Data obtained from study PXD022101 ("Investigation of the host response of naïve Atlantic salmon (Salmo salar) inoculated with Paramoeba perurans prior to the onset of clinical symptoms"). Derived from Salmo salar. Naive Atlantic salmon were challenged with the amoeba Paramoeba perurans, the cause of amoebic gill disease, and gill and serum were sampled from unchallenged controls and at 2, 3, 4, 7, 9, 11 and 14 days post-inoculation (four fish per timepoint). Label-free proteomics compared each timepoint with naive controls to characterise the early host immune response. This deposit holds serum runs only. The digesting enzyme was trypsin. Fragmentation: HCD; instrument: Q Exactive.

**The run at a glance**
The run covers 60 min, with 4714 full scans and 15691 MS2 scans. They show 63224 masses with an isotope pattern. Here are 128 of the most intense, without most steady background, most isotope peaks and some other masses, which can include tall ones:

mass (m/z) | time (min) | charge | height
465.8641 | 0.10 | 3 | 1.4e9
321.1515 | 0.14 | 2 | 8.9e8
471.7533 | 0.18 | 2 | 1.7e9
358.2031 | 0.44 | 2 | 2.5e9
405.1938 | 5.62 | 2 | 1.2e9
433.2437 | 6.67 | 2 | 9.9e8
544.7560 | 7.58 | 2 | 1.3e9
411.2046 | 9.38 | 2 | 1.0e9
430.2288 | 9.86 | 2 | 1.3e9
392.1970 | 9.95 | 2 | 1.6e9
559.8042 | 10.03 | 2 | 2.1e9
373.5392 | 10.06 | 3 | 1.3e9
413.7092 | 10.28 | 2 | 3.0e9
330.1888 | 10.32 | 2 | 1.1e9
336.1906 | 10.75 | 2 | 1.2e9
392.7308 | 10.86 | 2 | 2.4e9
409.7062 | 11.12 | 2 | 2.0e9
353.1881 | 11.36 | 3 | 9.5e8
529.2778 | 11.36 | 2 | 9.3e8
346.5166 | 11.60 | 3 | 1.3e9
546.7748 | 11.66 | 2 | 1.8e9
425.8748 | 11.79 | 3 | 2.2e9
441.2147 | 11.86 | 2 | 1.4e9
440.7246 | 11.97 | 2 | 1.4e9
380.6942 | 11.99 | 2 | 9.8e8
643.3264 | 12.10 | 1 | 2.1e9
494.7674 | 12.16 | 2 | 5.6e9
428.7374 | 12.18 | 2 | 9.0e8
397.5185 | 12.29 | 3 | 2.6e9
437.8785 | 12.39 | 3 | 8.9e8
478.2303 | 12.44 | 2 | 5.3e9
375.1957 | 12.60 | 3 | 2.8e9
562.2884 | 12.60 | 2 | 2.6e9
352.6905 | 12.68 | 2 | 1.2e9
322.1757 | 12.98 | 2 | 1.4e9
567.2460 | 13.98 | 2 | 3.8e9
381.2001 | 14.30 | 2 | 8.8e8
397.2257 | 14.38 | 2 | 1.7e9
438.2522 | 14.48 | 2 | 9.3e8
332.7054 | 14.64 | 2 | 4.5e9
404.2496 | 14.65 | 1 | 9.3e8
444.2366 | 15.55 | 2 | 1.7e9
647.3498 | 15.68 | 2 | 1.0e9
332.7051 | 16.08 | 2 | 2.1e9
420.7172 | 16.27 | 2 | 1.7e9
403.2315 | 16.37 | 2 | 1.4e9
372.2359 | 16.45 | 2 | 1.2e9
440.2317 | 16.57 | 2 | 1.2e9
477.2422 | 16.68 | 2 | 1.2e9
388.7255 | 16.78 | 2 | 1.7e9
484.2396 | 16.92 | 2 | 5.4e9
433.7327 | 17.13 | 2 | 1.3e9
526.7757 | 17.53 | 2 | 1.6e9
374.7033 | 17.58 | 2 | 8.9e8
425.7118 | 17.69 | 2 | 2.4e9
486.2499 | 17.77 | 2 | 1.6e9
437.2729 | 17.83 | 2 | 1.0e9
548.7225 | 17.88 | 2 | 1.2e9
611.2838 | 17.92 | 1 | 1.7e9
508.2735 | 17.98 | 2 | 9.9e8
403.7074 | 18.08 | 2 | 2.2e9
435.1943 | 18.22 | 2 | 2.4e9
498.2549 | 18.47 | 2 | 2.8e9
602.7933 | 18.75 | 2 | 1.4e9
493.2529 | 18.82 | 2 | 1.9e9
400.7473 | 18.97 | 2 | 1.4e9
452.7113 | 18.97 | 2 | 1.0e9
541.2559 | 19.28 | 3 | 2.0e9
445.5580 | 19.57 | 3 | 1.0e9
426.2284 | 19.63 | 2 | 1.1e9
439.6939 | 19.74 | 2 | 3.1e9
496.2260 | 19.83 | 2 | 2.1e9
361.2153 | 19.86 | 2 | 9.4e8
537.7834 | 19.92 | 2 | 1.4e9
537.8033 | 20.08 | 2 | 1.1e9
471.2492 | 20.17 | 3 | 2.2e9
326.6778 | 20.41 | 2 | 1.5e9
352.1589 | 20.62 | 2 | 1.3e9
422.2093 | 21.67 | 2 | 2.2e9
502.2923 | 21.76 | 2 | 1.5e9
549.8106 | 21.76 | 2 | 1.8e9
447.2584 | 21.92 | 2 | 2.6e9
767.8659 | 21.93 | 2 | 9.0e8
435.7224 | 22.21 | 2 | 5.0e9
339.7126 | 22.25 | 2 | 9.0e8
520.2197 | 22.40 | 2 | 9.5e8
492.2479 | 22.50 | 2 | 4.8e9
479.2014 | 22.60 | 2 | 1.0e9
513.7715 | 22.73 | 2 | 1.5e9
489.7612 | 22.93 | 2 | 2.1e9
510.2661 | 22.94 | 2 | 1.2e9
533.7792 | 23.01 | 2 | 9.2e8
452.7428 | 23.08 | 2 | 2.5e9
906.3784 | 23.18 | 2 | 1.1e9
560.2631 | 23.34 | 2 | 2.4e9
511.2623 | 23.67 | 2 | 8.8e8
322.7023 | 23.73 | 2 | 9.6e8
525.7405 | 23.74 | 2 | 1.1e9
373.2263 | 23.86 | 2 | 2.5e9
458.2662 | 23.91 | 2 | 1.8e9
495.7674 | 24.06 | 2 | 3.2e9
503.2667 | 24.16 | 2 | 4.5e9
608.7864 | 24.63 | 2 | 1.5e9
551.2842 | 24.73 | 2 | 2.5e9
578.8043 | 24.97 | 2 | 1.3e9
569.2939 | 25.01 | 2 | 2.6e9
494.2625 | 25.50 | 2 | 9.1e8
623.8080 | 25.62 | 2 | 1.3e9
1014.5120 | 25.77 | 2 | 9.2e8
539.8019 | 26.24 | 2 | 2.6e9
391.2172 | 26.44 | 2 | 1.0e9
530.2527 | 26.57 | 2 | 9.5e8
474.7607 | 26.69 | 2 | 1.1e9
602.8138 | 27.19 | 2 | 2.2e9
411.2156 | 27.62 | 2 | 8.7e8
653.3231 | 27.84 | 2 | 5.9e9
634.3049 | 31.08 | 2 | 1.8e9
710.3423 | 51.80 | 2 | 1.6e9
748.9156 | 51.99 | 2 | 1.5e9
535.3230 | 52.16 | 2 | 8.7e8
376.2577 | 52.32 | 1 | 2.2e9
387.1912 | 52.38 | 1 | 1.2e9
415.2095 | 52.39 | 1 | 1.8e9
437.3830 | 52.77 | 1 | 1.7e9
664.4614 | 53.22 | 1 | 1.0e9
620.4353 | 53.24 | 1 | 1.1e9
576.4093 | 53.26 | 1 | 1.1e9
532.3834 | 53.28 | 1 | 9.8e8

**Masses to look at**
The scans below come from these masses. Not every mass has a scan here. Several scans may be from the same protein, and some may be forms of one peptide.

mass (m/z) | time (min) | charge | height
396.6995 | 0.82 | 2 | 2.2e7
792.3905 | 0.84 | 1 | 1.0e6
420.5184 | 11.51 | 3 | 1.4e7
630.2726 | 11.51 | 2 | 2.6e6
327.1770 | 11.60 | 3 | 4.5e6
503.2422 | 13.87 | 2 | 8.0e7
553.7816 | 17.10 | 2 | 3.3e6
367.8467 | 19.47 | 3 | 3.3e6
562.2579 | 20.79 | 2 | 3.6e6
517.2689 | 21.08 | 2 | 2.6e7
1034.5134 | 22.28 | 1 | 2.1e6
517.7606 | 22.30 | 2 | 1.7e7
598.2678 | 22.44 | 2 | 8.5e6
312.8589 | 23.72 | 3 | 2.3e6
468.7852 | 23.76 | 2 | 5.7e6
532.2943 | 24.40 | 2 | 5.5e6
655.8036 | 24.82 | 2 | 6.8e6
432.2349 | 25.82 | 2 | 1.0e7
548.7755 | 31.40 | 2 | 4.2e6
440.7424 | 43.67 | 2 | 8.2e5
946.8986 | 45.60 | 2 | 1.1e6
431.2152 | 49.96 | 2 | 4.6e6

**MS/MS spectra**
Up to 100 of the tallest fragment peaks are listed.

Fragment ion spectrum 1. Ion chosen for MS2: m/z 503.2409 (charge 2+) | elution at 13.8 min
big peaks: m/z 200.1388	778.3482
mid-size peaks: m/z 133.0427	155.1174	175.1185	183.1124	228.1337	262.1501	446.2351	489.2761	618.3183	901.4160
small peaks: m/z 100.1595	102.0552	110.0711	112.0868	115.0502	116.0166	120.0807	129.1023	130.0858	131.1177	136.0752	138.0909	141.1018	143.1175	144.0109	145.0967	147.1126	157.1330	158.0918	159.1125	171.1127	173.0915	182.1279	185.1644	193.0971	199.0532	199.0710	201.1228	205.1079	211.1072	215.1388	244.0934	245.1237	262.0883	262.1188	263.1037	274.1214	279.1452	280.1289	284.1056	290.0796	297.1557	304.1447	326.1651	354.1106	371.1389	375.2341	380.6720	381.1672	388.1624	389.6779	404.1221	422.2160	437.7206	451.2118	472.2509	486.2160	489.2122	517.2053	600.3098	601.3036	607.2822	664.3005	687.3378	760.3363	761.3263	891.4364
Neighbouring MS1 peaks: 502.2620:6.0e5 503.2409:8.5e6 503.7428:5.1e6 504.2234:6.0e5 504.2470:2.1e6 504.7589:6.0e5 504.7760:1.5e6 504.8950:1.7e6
What each peak is: 175.1185 y1 +R, 262.1501 y2 +S, 375.2341 y3 +I, 489.2761 y4 +N, 618.3183 y5 +E, 778.3482 y6 +C[Carbamidomethyl], 389.6779 y6^2+, 891.4364 y7 +L, 228.1337 b2 +NL, 388.1624 b3 +C[Carbamidomethyl], 517.2053 b4 +E, 158.0918 y1-NH3, 245.1237 y2-NH3, 472.2509 y4-NH3, 600.3098 y5-H2O, 760.3363 y6-H2O, 761.3263 y6-NH3, 380.6720 y6-H2O^2+, 381.1672 y6-NH3^2+, 211.1072 b2-NH3, 371.1389 b3-NH3, 200.1388 a2, 489.2122 a4, 183.1124 internal IS-H2O, 201.1228 internal IS, 244.0934 internal EN, 274.1214 internal LC[Carbamidomethyl], 290.0796 internal C[Carbamidomethyl]E, 404.1221 internal C[Carbamidomethyl]EN, 102.0552 immonium E, 112.0868 immonium R-NH3, 133.0427 immonium C(cam)
Interpretation: NLC[Carbamidomethyl]ENISR
Probability correct: 0.99
From: Alpha-1,4 glucan phosphorylase (pygma, B5DG55)

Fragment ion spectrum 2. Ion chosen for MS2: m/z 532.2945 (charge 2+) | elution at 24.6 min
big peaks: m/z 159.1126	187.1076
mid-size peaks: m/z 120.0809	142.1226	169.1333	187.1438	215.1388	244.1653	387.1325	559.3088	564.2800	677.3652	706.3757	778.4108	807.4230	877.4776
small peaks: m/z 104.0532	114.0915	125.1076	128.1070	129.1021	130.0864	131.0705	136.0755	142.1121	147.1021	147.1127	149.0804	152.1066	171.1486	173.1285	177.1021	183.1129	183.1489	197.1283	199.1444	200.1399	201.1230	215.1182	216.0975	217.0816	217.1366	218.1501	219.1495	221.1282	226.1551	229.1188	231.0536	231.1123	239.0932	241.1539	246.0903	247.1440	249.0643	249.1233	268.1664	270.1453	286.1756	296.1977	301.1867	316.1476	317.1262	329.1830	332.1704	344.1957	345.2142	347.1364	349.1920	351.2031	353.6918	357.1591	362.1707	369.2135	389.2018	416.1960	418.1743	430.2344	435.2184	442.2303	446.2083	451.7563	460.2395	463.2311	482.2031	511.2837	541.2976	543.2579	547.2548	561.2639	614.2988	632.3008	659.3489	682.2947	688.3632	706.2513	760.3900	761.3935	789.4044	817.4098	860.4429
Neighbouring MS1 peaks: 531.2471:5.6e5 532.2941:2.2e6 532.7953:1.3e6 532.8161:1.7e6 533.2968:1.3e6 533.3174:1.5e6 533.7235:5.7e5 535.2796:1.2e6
What each peak is: 147.1127 y1 +K, 218.1501 y2 +A, 349.1920 y3 +M, 463.2311 y4 +N, 564.2800 y5 +T, 677.3652 y6 +I, 778.4108 y7 +T, 877.4776 y8 +V, 187.1076 b2 +SV, 286.1756 b3 +V, 129.1021 y1-H2O, 130.0864 y1-NH3, 200.1399 y2-H2O, 201.1230 y2-NH3, 446.2083 y4-NH3, 547.2548 y5-NH3, 659.3489 y6-H2O, 430.2344 y8-H2O^2+, 268.1664 b3-H2O, 369.2135 b4-H2O, 159.1126 a2, 171.1486 internal VV-CO, 187.1438 internal TI-CO, 197.1283 internal TI-H2O, 199.1444 internal VV, 215.1388 internal TI, 216.0975 internal TN, 246.0903 internal NM, 317.1262 internal NMA, 329.1830 internal ITN, 347.1364 internal TNM, 418.1743 internal TNMA, 104.0532 immonium M
Interpretation: SVVTITNMAK
Probability correct: 0.99
From: Vascular cell adhesion protein 1-like isoform X1 (LOC106595424, A0ABM3CJ42)

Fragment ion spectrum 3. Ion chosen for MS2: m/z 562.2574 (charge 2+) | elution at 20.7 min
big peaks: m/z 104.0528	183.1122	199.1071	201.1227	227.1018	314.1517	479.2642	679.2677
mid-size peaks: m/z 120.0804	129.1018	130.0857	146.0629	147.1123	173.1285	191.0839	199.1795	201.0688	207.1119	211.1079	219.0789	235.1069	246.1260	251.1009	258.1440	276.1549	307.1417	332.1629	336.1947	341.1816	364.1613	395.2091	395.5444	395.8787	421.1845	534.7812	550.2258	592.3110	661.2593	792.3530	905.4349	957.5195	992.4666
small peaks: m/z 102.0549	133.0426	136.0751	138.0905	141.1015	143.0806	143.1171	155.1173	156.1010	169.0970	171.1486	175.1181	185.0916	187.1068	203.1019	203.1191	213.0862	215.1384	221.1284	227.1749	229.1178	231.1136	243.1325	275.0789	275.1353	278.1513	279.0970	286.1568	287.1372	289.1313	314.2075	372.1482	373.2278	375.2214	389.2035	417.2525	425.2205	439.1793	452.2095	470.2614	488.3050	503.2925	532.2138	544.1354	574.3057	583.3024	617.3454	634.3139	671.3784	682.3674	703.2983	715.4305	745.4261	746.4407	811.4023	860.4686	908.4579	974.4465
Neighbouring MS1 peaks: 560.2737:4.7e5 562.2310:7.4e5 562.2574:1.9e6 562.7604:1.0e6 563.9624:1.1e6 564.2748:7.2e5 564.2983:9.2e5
What each peak is: 147.1123 y1 +K, 307.1417 y2 +C[Carbamidomethyl], 364.1613 y3 +G, 421.1845 y4 +G, 550.2258 y5 +E, 679.2677 y6 +E, 792.3530 y7 +I, 905.4349 y8 +L, 992.4666 y9 +S, 219.0789 b2 +MS, 332.1629 b3 +L, 129.1018 y1-H2O, 130.0857 y1-NH3, 289.1313 y2-H2O, 532.2138 y5-H2O, 661.2593 y6-H2O, 201.0688 b2-H2O, 314.1517 b3-H2O, 191.0839 a2, 275.0789 internal GGC[Carbamidomethyl], 314.2075 internal SLI, 102.0549 immonium E, 104.0528 immonium M, 133.0426 immonium C(cam)
Interpretation: MSLIEEGGC[Carbamidomethyl]K
Probability correct: 0.99
From: a variant or close relative of Alpha-1,4 glucan phosphorylase (pygma, B5DG55)

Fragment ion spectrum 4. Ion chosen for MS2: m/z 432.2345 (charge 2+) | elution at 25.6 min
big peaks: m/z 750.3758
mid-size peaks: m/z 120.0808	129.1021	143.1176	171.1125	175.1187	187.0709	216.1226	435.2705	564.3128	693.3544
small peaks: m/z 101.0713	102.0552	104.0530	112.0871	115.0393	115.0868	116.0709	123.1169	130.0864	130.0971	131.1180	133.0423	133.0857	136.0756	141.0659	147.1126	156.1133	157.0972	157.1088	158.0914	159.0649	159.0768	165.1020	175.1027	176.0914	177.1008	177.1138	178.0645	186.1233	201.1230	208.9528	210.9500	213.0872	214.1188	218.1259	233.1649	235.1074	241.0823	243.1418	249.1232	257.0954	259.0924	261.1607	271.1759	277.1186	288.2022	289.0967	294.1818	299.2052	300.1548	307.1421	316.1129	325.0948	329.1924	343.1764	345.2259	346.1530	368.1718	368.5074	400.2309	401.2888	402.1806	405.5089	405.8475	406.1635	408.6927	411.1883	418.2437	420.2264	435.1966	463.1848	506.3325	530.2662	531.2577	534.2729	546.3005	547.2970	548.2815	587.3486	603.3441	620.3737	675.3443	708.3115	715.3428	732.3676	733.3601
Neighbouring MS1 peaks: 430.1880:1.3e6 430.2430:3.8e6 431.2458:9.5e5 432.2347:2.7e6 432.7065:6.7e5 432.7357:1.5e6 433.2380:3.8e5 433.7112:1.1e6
What each peak is: 175.1187 y1 +R, 288.2022 y2 +I, 435.2705 y3 +F, 564.3128 y4 +E, 693.3544 y5 +E, 750.3758 y6 +G, 171.1125 b2 +IG, 300.1548 b3 +E, 157.1088 y1-H2O, 158.0914 y1-NH3, 271.1759 y2-NH3, 418.2437 y3-NH3, 546.3005 y4-H2O, 675.3443 y5-H2O, 732.3676 y6-H2O, 411.1883 b4-H2O, 143.1176 a2, 159.0768 internal GE-CO, 187.0709 internal GE, 233.1649 internal FI-CO, 241.0823 internal EE-H2O, 249.1232 internal EF-CO, 259.0924 internal EE, 261.1607 internal FI, 277.1186 internal EF, 316.1129 internal GEE, 463.1848 internal GEEF, 102.0552 immonium E, 112.0871 immonium R-NH3, 120.0808 immonium F
Interpretation: IGEEFIR
Probability correct: 0.99
From: a variant or close relative of Alpha-1,4 glucan phosphorylase (pygma, B5DG55)

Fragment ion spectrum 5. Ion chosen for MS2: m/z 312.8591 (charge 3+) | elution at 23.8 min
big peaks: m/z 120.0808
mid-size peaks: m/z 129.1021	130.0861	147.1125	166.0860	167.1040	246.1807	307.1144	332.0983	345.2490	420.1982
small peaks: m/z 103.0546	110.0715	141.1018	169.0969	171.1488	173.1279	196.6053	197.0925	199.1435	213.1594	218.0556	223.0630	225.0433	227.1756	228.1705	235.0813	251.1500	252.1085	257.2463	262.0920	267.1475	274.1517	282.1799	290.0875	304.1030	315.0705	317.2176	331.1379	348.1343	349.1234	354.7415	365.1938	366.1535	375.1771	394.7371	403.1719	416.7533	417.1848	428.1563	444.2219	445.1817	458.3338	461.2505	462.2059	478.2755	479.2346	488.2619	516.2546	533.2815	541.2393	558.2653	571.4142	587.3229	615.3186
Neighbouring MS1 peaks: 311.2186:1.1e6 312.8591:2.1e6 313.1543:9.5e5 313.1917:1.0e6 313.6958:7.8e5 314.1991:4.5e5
What each peak is: 147.1125 y1 +K, 246.1807 y2 +V, 345.2490 y3 +V, 173.1279 y3^2+, 458.3338 y4 +L, 571.4142 y5 +L, 354.7415 y6^2+ +H, 366.1535 b3 +NNH, 479.2346 b4 +L, 129.1021 y1-H2O, 130.0861 y1-NH3, 228.1705 y2-H2O, 349.1234 b3-NH3, 462.2059 b4-NH3, 365.1938 internal NHL, 478.2755 internal NHLL, 110.0715 immonium H
Interpretation: NNHLLVVK
Probability correct: 0.99
From: Complement component C7 (CO7, B5X0R1)

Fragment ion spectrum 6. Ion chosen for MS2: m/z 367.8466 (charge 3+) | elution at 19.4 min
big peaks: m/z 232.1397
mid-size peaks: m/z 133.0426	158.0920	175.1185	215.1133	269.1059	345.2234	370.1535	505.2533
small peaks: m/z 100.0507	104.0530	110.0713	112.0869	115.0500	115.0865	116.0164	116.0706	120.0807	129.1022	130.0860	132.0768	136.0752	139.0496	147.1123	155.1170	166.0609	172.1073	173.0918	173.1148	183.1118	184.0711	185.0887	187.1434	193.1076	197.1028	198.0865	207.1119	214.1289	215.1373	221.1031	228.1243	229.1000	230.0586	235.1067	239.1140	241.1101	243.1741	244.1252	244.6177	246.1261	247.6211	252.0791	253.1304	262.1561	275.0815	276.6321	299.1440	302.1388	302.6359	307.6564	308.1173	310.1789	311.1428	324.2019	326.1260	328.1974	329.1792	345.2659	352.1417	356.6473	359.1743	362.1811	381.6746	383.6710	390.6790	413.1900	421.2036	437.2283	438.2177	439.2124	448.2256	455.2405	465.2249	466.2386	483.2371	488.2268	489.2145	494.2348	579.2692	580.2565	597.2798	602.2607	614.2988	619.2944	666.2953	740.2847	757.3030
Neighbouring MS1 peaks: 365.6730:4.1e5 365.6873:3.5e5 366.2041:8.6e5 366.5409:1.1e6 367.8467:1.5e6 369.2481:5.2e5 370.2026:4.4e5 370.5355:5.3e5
What each peak is: 175.1185 y1 +R, 232.1397 y2 +G, 345.2234 y3 +L, 173.1148 y3^2+, 505.2533 y4 +C[Carbamidomethyl], 253.1304 y4^2+, 619.2944 y5 +N, 269.1059 b2 +MH, 370.1535 b3 +T, 483.2371 b4 +L, 597.2798 b5 +N, 299.1440 b5^2+, 757.3030 b6 +C[Carbamidomethyl], 158.0920 y1-NH3, 214.1289 y2-H2O, 215.1133 y2-NH3, 328.1974 y3-NH3, 488.2268 y4-NH3, 244.6177 y4-NH3^2+, 352.1417 b3-H2O, 465.2249 b4-H2O, 579.2692 b5-H2O, 580.2565 b5-NH3, 740.2847 b6-NH3, 241.1101 a2, 455.2405 a4, 187.1434 internal TL-CO, 215.1373 internal TL, 221.1031 internal HT-H2O, 239.1140 internal HT, 275.0815 internal NC[Carbamidomethyl], 329.1792 internal TLN, 466.2386 internal HTLN, 489.2145 internal TLNC[Carbamidomethyl], 104.0530 immonium M, 110.0713 immonium H, 112.0869 immonium R-NH3, 133.0426 immonium C(cam)
Interpretation: MHTLNC[Carbamidomethyl]LGR
Probability correct: 0.99
From: Complement component C7 (CO7, B5X0R1)

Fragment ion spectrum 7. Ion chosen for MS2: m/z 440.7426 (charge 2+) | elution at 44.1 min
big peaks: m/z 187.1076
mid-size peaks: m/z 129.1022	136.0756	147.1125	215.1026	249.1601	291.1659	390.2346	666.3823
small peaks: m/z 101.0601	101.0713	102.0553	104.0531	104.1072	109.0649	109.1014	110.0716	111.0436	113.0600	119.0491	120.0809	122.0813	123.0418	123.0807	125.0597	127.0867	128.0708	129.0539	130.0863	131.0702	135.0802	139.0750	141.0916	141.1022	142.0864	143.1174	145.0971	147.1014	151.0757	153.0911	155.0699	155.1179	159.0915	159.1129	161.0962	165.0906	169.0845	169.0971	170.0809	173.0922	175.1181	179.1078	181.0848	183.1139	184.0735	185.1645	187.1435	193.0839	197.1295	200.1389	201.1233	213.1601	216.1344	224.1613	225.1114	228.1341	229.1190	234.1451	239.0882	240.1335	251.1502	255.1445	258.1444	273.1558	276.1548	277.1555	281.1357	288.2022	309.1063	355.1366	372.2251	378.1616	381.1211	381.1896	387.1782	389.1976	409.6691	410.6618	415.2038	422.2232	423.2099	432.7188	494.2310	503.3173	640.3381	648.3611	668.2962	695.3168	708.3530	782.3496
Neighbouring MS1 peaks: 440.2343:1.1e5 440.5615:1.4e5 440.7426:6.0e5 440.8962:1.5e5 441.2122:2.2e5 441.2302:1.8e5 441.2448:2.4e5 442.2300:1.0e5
What each peak is: 147.1125 y1 +K, 234.1451 y2 +S, 291.1659 y3 +G, 390.2346 y4 +V, 503.3173 y5 +L, 666.3823 y6 +Y, 215.1026 b2 +DV, 378.1616 b3 +Y, 129.1022 y1-H2O, 130.0863 y1-NH3, 216.1344 y2-H2O, 273.1558 y3-H2O, 372.2251 y4-H2O, 187.1076 a2, 185.1645 internal LV-CO, 213.1601 internal LV, 249.1601 internal YL-CO, 277.1555 internal YL, 136.0756 immonium Y
Interpretation: DVYLVGSK
Probability correct: 0.99
From: Complement component C7 (CO7, B5X0R1)

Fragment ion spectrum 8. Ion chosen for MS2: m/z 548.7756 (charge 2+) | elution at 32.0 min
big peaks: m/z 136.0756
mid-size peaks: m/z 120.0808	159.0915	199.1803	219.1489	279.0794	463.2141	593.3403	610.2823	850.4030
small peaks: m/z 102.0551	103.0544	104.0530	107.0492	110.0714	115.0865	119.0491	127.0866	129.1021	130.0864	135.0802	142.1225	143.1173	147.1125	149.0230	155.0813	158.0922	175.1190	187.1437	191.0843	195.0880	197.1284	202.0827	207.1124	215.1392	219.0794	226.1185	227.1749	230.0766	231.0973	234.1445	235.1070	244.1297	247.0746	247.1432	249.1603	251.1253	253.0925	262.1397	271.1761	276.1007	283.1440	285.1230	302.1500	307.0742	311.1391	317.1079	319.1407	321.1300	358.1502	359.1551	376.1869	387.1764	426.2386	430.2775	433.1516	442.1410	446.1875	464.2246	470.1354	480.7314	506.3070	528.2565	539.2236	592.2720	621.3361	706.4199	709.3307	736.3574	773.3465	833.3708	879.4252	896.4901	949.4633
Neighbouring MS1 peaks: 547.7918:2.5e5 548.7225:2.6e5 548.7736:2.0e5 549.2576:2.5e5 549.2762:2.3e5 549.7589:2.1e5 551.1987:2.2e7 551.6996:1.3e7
What each peak is: 175.1190 y1 +R, 506.3070 y4 +AFI, 621.3361 y5 +D, 736.3574 y6 +D, 850.4030 y7 +N, 949.4633 y8 +V, 247.1432 b2 +FV, 158.0922 y1-NH3, 271.1761 y2-NH3, 833.3708 y7-NH3, 219.1489 a2, 120.0808 immonium F
Interpretation: FVNDDAFIR
Probability correct: 0.99
From: a variant or close relative of Alpha-1,4 glucan phosphorylase (pygma, B5DG55)

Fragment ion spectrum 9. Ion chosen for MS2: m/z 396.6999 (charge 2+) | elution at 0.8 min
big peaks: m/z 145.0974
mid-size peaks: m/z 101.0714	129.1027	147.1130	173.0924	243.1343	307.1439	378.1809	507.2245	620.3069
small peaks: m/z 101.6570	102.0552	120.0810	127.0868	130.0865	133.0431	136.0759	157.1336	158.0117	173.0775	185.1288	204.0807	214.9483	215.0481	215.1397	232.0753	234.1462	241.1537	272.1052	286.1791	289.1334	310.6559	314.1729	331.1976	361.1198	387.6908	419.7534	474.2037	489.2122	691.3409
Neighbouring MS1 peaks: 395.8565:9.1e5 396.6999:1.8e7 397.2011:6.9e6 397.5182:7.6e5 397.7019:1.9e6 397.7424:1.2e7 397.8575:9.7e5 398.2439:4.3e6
What each peak is: 147.1130 y1 +K, 307.1439 y2 +C[Carbamidomethyl], 378.1809 y3 +A, 507.2245 y4 +E, 620.3069 y5 +L, 310.6559 y5^2+, 691.3409 y6 +A, 173.0924 b2 +TA, 286.1791 b3 +L, 129.1027 y1-H2O, 130.0865 y1-NH3, 289.1334 y2-H2O, 489.2122 y4-H2O, 145.0974 a2, 387.6908 p-H2O^2+, 157.1336 internal AL-CO, 185.1288 internal AL, 204.0807 internal AC[Carbamidomethyl]-CO, 215.1397 internal LE-CO, 232.0753 internal AC[Carbamidomethyl], 243.1343 internal LE, 314.1729 internal ALE, 361.1198 internal EAC[Carbamidomethyl], 474.2037 internal LEAC[Carbamidomethyl], 102.0552 immonium E, 133.0431 immonium C(cam)
Interpretation: TALEAC[Carbamidomethyl]K
Probability correct: 0.99
From: Parvalbumin beta 1 (Q91482)

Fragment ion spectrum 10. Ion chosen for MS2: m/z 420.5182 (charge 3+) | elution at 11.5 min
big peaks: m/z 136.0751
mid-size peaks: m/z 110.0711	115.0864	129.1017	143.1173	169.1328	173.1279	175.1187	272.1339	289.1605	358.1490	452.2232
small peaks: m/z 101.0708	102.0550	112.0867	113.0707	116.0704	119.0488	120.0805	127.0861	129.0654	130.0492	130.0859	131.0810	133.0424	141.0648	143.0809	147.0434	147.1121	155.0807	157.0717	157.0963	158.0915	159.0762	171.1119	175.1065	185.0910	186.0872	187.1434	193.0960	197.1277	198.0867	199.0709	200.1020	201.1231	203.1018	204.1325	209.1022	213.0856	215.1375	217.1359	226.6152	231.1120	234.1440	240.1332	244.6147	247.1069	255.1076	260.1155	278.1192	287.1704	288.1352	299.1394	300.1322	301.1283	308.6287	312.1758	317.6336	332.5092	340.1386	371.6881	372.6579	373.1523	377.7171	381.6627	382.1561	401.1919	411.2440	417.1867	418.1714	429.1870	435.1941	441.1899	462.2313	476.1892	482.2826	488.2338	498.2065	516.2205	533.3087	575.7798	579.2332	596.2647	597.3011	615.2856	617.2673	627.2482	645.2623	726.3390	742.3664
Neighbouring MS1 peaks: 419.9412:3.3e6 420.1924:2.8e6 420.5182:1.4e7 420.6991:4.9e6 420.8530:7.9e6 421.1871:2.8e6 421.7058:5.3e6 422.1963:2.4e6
What each peak is: 175.1187 y1 +R, 289.1605 y2 +N, 452.2232 y3 +Y, 226.6152 y3^2+, 615.2856 y4 +Y, 358.1490 b3 +GYH, 429.1870 b4 +A, 516.2205 b5 +S, 645.2623 b6 +E, 158.0915 y1-NH3, 272.1339 y2-NH3, 435.1941 y3-NH3, 340.1386 b3-H2O, 498.2065 b5-H2O, 627.2482 b6-H2O, 193.0960 a2, 401.1919 a4, 617.2673 a6, 131.0810 internal AS-CO, 141.0648 internal AS-H2O, 159.0762 internal AS, 209.1022 internal HA, 301.1283 internal YH, 102.0550 immonium E, 110.0711 immonium H, 112.0867 immonium R-NH3, 136.0751 immonium Y
Interpretation: GYHASEYYNR
Probability correct: 0.99
From: Alpha-1,4 glucan phosphorylase (pygma, B5DG55)

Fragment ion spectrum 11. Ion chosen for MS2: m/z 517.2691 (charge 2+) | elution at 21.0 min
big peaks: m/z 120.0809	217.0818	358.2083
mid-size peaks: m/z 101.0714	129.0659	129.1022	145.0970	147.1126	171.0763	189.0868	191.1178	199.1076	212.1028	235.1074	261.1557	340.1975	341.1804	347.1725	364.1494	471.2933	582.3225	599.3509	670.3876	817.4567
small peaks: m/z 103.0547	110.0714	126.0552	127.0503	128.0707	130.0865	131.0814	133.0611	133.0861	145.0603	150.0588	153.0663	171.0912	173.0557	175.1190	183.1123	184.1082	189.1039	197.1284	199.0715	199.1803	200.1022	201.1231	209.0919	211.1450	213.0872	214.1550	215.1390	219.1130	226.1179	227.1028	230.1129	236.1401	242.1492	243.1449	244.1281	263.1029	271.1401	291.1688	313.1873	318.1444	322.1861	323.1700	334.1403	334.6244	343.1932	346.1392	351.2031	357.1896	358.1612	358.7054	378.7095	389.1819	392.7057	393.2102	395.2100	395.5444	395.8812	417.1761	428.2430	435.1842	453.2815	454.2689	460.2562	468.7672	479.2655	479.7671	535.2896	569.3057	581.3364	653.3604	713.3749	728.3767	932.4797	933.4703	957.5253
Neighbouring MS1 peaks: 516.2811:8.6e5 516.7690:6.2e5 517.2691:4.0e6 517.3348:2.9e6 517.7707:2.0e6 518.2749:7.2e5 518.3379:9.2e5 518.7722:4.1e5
What each peak is: 147.1126 y1 +K, 261.1557 y2 +N, 358.2083 y3 +P, 471.2933 y4 +L, 599.3509 y5 +Q, 670.3876 y6 +A, 817.4567 y7 +F, 932.4797 y8 +D, 217.0818 b2 +TD, 364.1494 b3 +F, 435.1842 b4 +A, 129.1022 y1-H2O, 130.0865 y1-NH3, 243.1449 y2-H2O, 244.1281 y2-NH3, 340.1975 y3-H2O, 341.1804 y3-NH3, 453.2815 y4-H2O, 454.2689 y4-NH3, 582.3225 y5-NH3, 653.3604 y6-NH3, 199.0715 b2-H2O, 346.1392 b3-H2O, 417.1761 b4-H2O, 189.0868 a2, 184.1082 internal PN-CO, 191.1178 internal FA-CO, 200.1022 internal AQ, 211.1450 internal LP, 212.1028 internal PN, 214.1550 internal QL-CO, 219.1130 internal FA, 235.1074 internal DF-CO, 242.1492 internal QL, 263.1029 internal DF, 313.1873 internal AQL, 334.1403 internal DFA, 347.1725 internal FAQ, 460.2562 internal FAQL, 101.0714 immonium Q, 120.0809 immonium F
Interpretation: TDFAQLPNK
Probability correct: 0.99
From: Alpha-1,4 glucan phosphorylase (pygma, B5DG55)

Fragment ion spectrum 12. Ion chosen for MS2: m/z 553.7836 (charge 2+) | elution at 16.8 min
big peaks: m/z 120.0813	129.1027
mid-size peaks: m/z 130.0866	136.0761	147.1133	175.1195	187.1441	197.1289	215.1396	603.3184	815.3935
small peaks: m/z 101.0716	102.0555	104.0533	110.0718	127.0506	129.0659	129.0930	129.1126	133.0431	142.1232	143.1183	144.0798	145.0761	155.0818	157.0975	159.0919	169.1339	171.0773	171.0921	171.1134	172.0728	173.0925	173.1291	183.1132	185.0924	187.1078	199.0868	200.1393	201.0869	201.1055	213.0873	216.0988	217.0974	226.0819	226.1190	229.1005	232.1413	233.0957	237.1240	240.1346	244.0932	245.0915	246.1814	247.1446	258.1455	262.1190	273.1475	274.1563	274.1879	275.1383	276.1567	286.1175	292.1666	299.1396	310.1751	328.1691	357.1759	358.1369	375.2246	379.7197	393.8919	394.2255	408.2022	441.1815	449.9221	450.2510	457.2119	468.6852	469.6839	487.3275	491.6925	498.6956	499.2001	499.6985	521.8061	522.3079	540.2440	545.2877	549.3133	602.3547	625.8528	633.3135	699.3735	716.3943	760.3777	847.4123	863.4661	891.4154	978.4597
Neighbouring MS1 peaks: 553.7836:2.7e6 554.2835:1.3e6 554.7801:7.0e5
What each peak is: 147.1133 y1 +K, 276.1567 y2 +E, 375.2246 y3 +V, 603.3184 y5 +PM, 815.3935 y7 +PD, 408.2022 y7^2+, 978.4597 y8 +Y, 292.1666 b2 +KY, 129.1027 y1-H2O, 130.0866 y1-NH3, 258.1455 y2-H2O, 274.1563 b2-H2O, 275.1383 b2-NH3, 328.1691 internal PMV, 441.1815 internal PDPM, 457.2119 internal PMVE, 102.0555 immonium E, 104.0533 immonium M, 136.0761 immonium Y
Interpretation: KYPDPMVEK
Probability correct: 0.90
From: Vascular cell adhesion protein 1-like isoform X1 (LOC106595424, A0ABM3CJ42)

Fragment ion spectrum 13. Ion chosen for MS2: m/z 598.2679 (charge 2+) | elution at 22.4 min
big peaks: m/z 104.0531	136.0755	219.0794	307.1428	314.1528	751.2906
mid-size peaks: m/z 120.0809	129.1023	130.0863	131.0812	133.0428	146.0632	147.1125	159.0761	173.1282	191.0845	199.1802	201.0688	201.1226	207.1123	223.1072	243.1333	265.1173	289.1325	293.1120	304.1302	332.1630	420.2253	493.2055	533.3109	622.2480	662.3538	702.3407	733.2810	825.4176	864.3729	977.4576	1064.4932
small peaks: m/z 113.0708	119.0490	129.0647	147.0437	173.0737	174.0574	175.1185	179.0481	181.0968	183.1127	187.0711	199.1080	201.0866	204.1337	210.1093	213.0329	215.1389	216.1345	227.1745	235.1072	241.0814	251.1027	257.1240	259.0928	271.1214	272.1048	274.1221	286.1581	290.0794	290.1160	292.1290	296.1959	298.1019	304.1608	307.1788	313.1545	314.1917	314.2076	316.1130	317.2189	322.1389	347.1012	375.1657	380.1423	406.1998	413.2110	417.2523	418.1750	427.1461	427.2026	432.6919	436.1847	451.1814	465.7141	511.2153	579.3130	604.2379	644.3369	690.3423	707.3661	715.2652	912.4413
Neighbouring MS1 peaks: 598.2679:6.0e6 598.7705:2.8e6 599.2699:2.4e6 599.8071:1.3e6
What each peak is: 147.1125 y1 +K, 307.1428 y2 +C[Carbamidomethyl], 436.1847 y3 +E, 493.2055 y4 +G, 622.2480 y5 +E, 751.2906 y6 +E, 864.3729 y7 +I, 432.6919 y7^2+, 977.4576 y8 +L, 1064.4932 y9 +S, 219.0794 b2 +MS, 332.1630 b3 +L, 129.1023 y1-H2O, 130.0863 y1-NH3, 289.1325 y2-H2O, 290.1160 y2-NH3, 418.1750 y3-H2O, 604.2379 y5-H2O, 733.2810 y6-H2O, 201.0688 b2-H2O, 314.1528 b3-H2O, 191.0845 a2, 159.0761 internal EG-CO, 173.1282 internal SL-CO, 183.1127 internal SL-H2O, 187.0711 internal EG, 199.1802 internal LI-CO, 201.1226 internal SL, 215.1389 internal IE-CO, 227.1745 internal LI, 241.0814 internal EE-H2O, 243.1333 internal IE, 259.0928 internal EE, 290.0794 internal EC[Carbamidomethyl], 296.1959 internal SLI-H2O, 298.1019 internal EEG-H2O, 314.2076 internal SLI, 316.1130 internal EEG, 347.1012 internal GEC[Carbamidomethyl], 104.0531 immonium M, 133.0428 immonium C(cam)
Interpretation: MSLIEEGEC[Carbamidomethyl]K
Probability correct: 0.99
From: Alpha-1,4 glucan phosphorylase (pygma, B5DG55)

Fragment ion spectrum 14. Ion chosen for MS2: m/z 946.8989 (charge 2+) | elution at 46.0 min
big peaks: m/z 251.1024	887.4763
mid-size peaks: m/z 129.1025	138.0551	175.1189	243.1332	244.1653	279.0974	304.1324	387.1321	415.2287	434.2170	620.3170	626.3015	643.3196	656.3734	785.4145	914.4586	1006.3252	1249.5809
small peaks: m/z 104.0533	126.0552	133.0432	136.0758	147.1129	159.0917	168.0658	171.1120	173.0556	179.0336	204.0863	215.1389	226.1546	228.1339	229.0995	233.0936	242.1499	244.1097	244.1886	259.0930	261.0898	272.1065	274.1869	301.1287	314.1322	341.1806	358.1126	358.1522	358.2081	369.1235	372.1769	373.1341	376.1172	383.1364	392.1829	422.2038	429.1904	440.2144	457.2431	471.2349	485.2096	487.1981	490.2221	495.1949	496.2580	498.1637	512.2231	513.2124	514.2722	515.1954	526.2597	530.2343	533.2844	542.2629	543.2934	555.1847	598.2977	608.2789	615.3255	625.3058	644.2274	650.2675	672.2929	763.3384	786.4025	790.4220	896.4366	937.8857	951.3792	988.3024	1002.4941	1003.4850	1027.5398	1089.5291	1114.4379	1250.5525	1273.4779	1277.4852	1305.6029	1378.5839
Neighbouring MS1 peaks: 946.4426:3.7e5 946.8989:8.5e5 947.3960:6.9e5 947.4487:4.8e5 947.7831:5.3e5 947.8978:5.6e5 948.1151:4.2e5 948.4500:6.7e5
What each peak is: 175.1189 y1 +R, 274.1869 y2 +V, 434.2170 y3 +C[Carbamidomethyl], 533.2844 y4 +V, 620.3170 y5 +S, 790.4220 y7 +GL, 887.4763 y8 +P, 1002.4941 y9 +D, 1089.5291 y10 +S, 272.1065 b2 +C[Pyro-carbamidomethyl]K, 387.1321 b3 +D, 515.1954 b5 +GA, 644.2274 b6 +E, 1006.3252 b9 +C[Carbamidomethyl]SD, 1273.4779 b12 +PGL, 369.1235 b3-H2O, 498.1637 b5-NH3, 988.3024 b9-H2O, 244.1097 a2, 487.1981 a5, 937.8857 p-H2O^2+, 373.1341 internal DGAE, 133.0432 immonium C(cam)
Interpretation: C[Pyro-carbamidomethyl]KDGAEC[Carbamidomethyl]SDPGLSVC[Carbamidomethyl]VR
Probability correct: 0.75
From: Complement component C7 (CO7, B5X0R1), if the peptide is right

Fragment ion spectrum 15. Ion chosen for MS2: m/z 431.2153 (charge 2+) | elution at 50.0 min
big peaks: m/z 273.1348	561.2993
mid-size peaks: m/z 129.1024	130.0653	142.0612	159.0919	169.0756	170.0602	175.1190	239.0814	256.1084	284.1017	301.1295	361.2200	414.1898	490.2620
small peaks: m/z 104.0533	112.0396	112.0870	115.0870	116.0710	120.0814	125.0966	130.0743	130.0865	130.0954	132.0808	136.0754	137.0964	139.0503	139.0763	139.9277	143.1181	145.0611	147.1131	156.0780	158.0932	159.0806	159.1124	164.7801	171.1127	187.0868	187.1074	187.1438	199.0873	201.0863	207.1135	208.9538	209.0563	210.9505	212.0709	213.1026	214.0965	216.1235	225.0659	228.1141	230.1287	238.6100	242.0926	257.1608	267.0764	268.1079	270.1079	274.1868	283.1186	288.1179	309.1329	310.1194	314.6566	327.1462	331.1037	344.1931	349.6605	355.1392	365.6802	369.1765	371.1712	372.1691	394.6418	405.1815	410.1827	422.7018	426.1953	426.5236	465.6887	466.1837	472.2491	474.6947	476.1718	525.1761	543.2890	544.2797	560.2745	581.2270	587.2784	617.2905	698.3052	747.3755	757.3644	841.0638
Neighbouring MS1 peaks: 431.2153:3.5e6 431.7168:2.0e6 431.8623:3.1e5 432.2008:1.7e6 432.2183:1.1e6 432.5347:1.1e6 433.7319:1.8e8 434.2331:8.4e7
What each peak is: 175.1190 y1 +R, 274.1868 y2 +V, 361.2200 y3 +S, 490.2620 y4 +E, 561.2993 y5 +A, 747.3755 y6 +W, 301.1295 b2 +NW, 372.1691 b3 +A, 158.0932 y1-NH3, 257.1608 y2-NH3, 344.1931 y3-NH3, 472.2491 y4-H2O, 543.2890 y5-H2O, 365.6802 y6-NH3^2+, 283.1186 b2-H2O, 284.1017 b2-NH3, 355.1392 b3-NH3, 273.1348 a2, 422.7018 p-NH3^2+, 159.1124 internal SV-CO, 187.1074 internal SV, 201.0863 internal AE, 270.1079 internal AES-H2O, 288.1179 internal AES, 112.0870 immonium R-NH3, 159.0919 immonium W
Interpretation: NWAESVR
Probability correct: 0.99
From: Complement component C7 (CO7, B5X0R1)

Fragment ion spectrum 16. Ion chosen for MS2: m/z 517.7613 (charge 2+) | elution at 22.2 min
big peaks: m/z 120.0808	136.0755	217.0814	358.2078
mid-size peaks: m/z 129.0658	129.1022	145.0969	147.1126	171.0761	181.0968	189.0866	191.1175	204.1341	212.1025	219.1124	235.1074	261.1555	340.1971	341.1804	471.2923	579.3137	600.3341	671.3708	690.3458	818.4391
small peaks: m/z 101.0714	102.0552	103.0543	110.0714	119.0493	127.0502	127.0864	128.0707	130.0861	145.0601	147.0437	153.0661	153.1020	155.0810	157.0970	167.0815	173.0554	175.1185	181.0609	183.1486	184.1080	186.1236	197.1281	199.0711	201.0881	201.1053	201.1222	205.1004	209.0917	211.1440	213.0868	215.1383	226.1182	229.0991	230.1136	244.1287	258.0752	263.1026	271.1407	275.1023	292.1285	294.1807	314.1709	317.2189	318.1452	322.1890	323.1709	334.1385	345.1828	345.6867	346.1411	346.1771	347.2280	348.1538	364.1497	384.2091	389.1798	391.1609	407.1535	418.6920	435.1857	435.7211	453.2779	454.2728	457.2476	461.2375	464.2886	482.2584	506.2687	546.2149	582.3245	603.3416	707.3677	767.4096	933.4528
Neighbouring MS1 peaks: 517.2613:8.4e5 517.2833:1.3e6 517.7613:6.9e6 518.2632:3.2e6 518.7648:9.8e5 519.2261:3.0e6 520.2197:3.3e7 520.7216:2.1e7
What each peak is: 147.1126 y1 +K, 261.1555 y2 +N, 358.2078 y3 +P, 471.2923 y4 +L, 600.3341 y5 +E, 671.3708 y6 +A, 818.4391 y7 +F, 217.0814 b2 +TD, 364.1497 b3 +F, 435.1857 b4 +A, 129.1022 y1-H2O, 130.0861 y1-NH3, 244.1287 y2-NH3, 340.1971 y3-H2O, 341.1804 y3-NH3, 453.2779 y4-H2O, 582.3245 y5-H2O, 199.0711 b2-H2O, 346.1411 b3-H2O, 546.2149 b5-H2O, 189.0866 a2, 183.1486 internal LP-CO, 184.1080 internal PN-CO, 191.1175 internal FA-CO, 201.0881 internal AE, 211.1440 internal LP, 212.1025 internal PN, 219.1124 internal FA, 235.1074 internal DF-CO, 263.1026 internal DF, 314.1709 internal AEL, 334.1385 internal DFA, 348.1538 internal FAE, 461.2375 internal FAEL, 102.0552 immonium E, 120.0808 immonium F
Interpretation: TDFAELPNK
Probability correct: 0.99
From: Alpha-1,4 glucan phosphorylase (pygma, B5DG55) (or a close relative)

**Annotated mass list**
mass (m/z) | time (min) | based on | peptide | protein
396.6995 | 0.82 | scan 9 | TALEAC[Carbamidomethyl]K | Parvalbumin beta 1 (Q91482)
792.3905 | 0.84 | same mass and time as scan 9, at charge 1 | TALEAC[Carbamidomethyl]K | Parvalbumin beta 1 (Q91482)
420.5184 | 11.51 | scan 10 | GYHASEYYNR | pygma
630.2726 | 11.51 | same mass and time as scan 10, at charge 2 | GYHASEYYNR | pygma
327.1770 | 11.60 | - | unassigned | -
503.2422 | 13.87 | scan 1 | NLC[Carbamidomethyl]ENISR | pygma
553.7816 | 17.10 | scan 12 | KYPDPMVEK | Vascular cell adhesion protein 1-like isoform X1 (A0ABM3CJ42)
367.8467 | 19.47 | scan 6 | MHTLNC[Carbamidomethyl]LGR | CO7
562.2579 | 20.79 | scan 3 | MSLIEEGGC[Carbamidomethyl]K | a variant or close relative of pygma
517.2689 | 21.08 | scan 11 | TDFAQLPNK | pygma
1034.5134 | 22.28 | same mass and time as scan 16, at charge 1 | TDFAELPNK | pygma (or a close relative)
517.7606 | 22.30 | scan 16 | TDFAELPNK | pygma (or a close relative)
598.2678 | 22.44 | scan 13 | MSLIEEGEC[Carbamidomethyl]K | pygma
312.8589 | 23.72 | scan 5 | NNHLLVVK | CO7
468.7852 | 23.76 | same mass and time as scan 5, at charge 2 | NNHLLVVK | CO7
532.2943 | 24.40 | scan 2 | SVVTITNMAK | Vascular cell adhesion protein 1-like isoform X1 (A0ABM3CJ42)
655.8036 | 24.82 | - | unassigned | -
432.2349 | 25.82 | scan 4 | IGEEFIR | a variant or close relative of pygma
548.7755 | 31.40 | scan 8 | FVNDDAFIR | a variant or close relative of pygma
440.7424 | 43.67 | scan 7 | DVYLVGSK | CO7
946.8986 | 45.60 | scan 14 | C[Pyro-carbamidomethyl]KDGAEC[Carbamidomethyl]SDPGLSVC[Carbamidomethyl]VR (uncertain) | CO7, if the peptide is right
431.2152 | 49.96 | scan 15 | NWAESVR | CO7

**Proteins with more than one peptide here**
- Scans 1, 3, 4, 8, 10, 11, 13 and 16: 8 peptides of Alpha-1,4 glucan phosphorylase (pygma, B5DG55) or of its close relatives.
- Scans 2 and 12: 2 peptides of Vascular cell adhesion protein 1-like isoform X1 (LOC106595424, A0ABM3CJ42). These scans cover residues 114-122 and 272-281 of its 330 residues.
- Scans 5, 6, 7 and 15: 4 peptides of Complement component C7 (CO7, B5X0R1). These scans cover residues 241-248, 402-408, 585-592 and 746-754 of its 845 residues. Scan 14 may belong here too.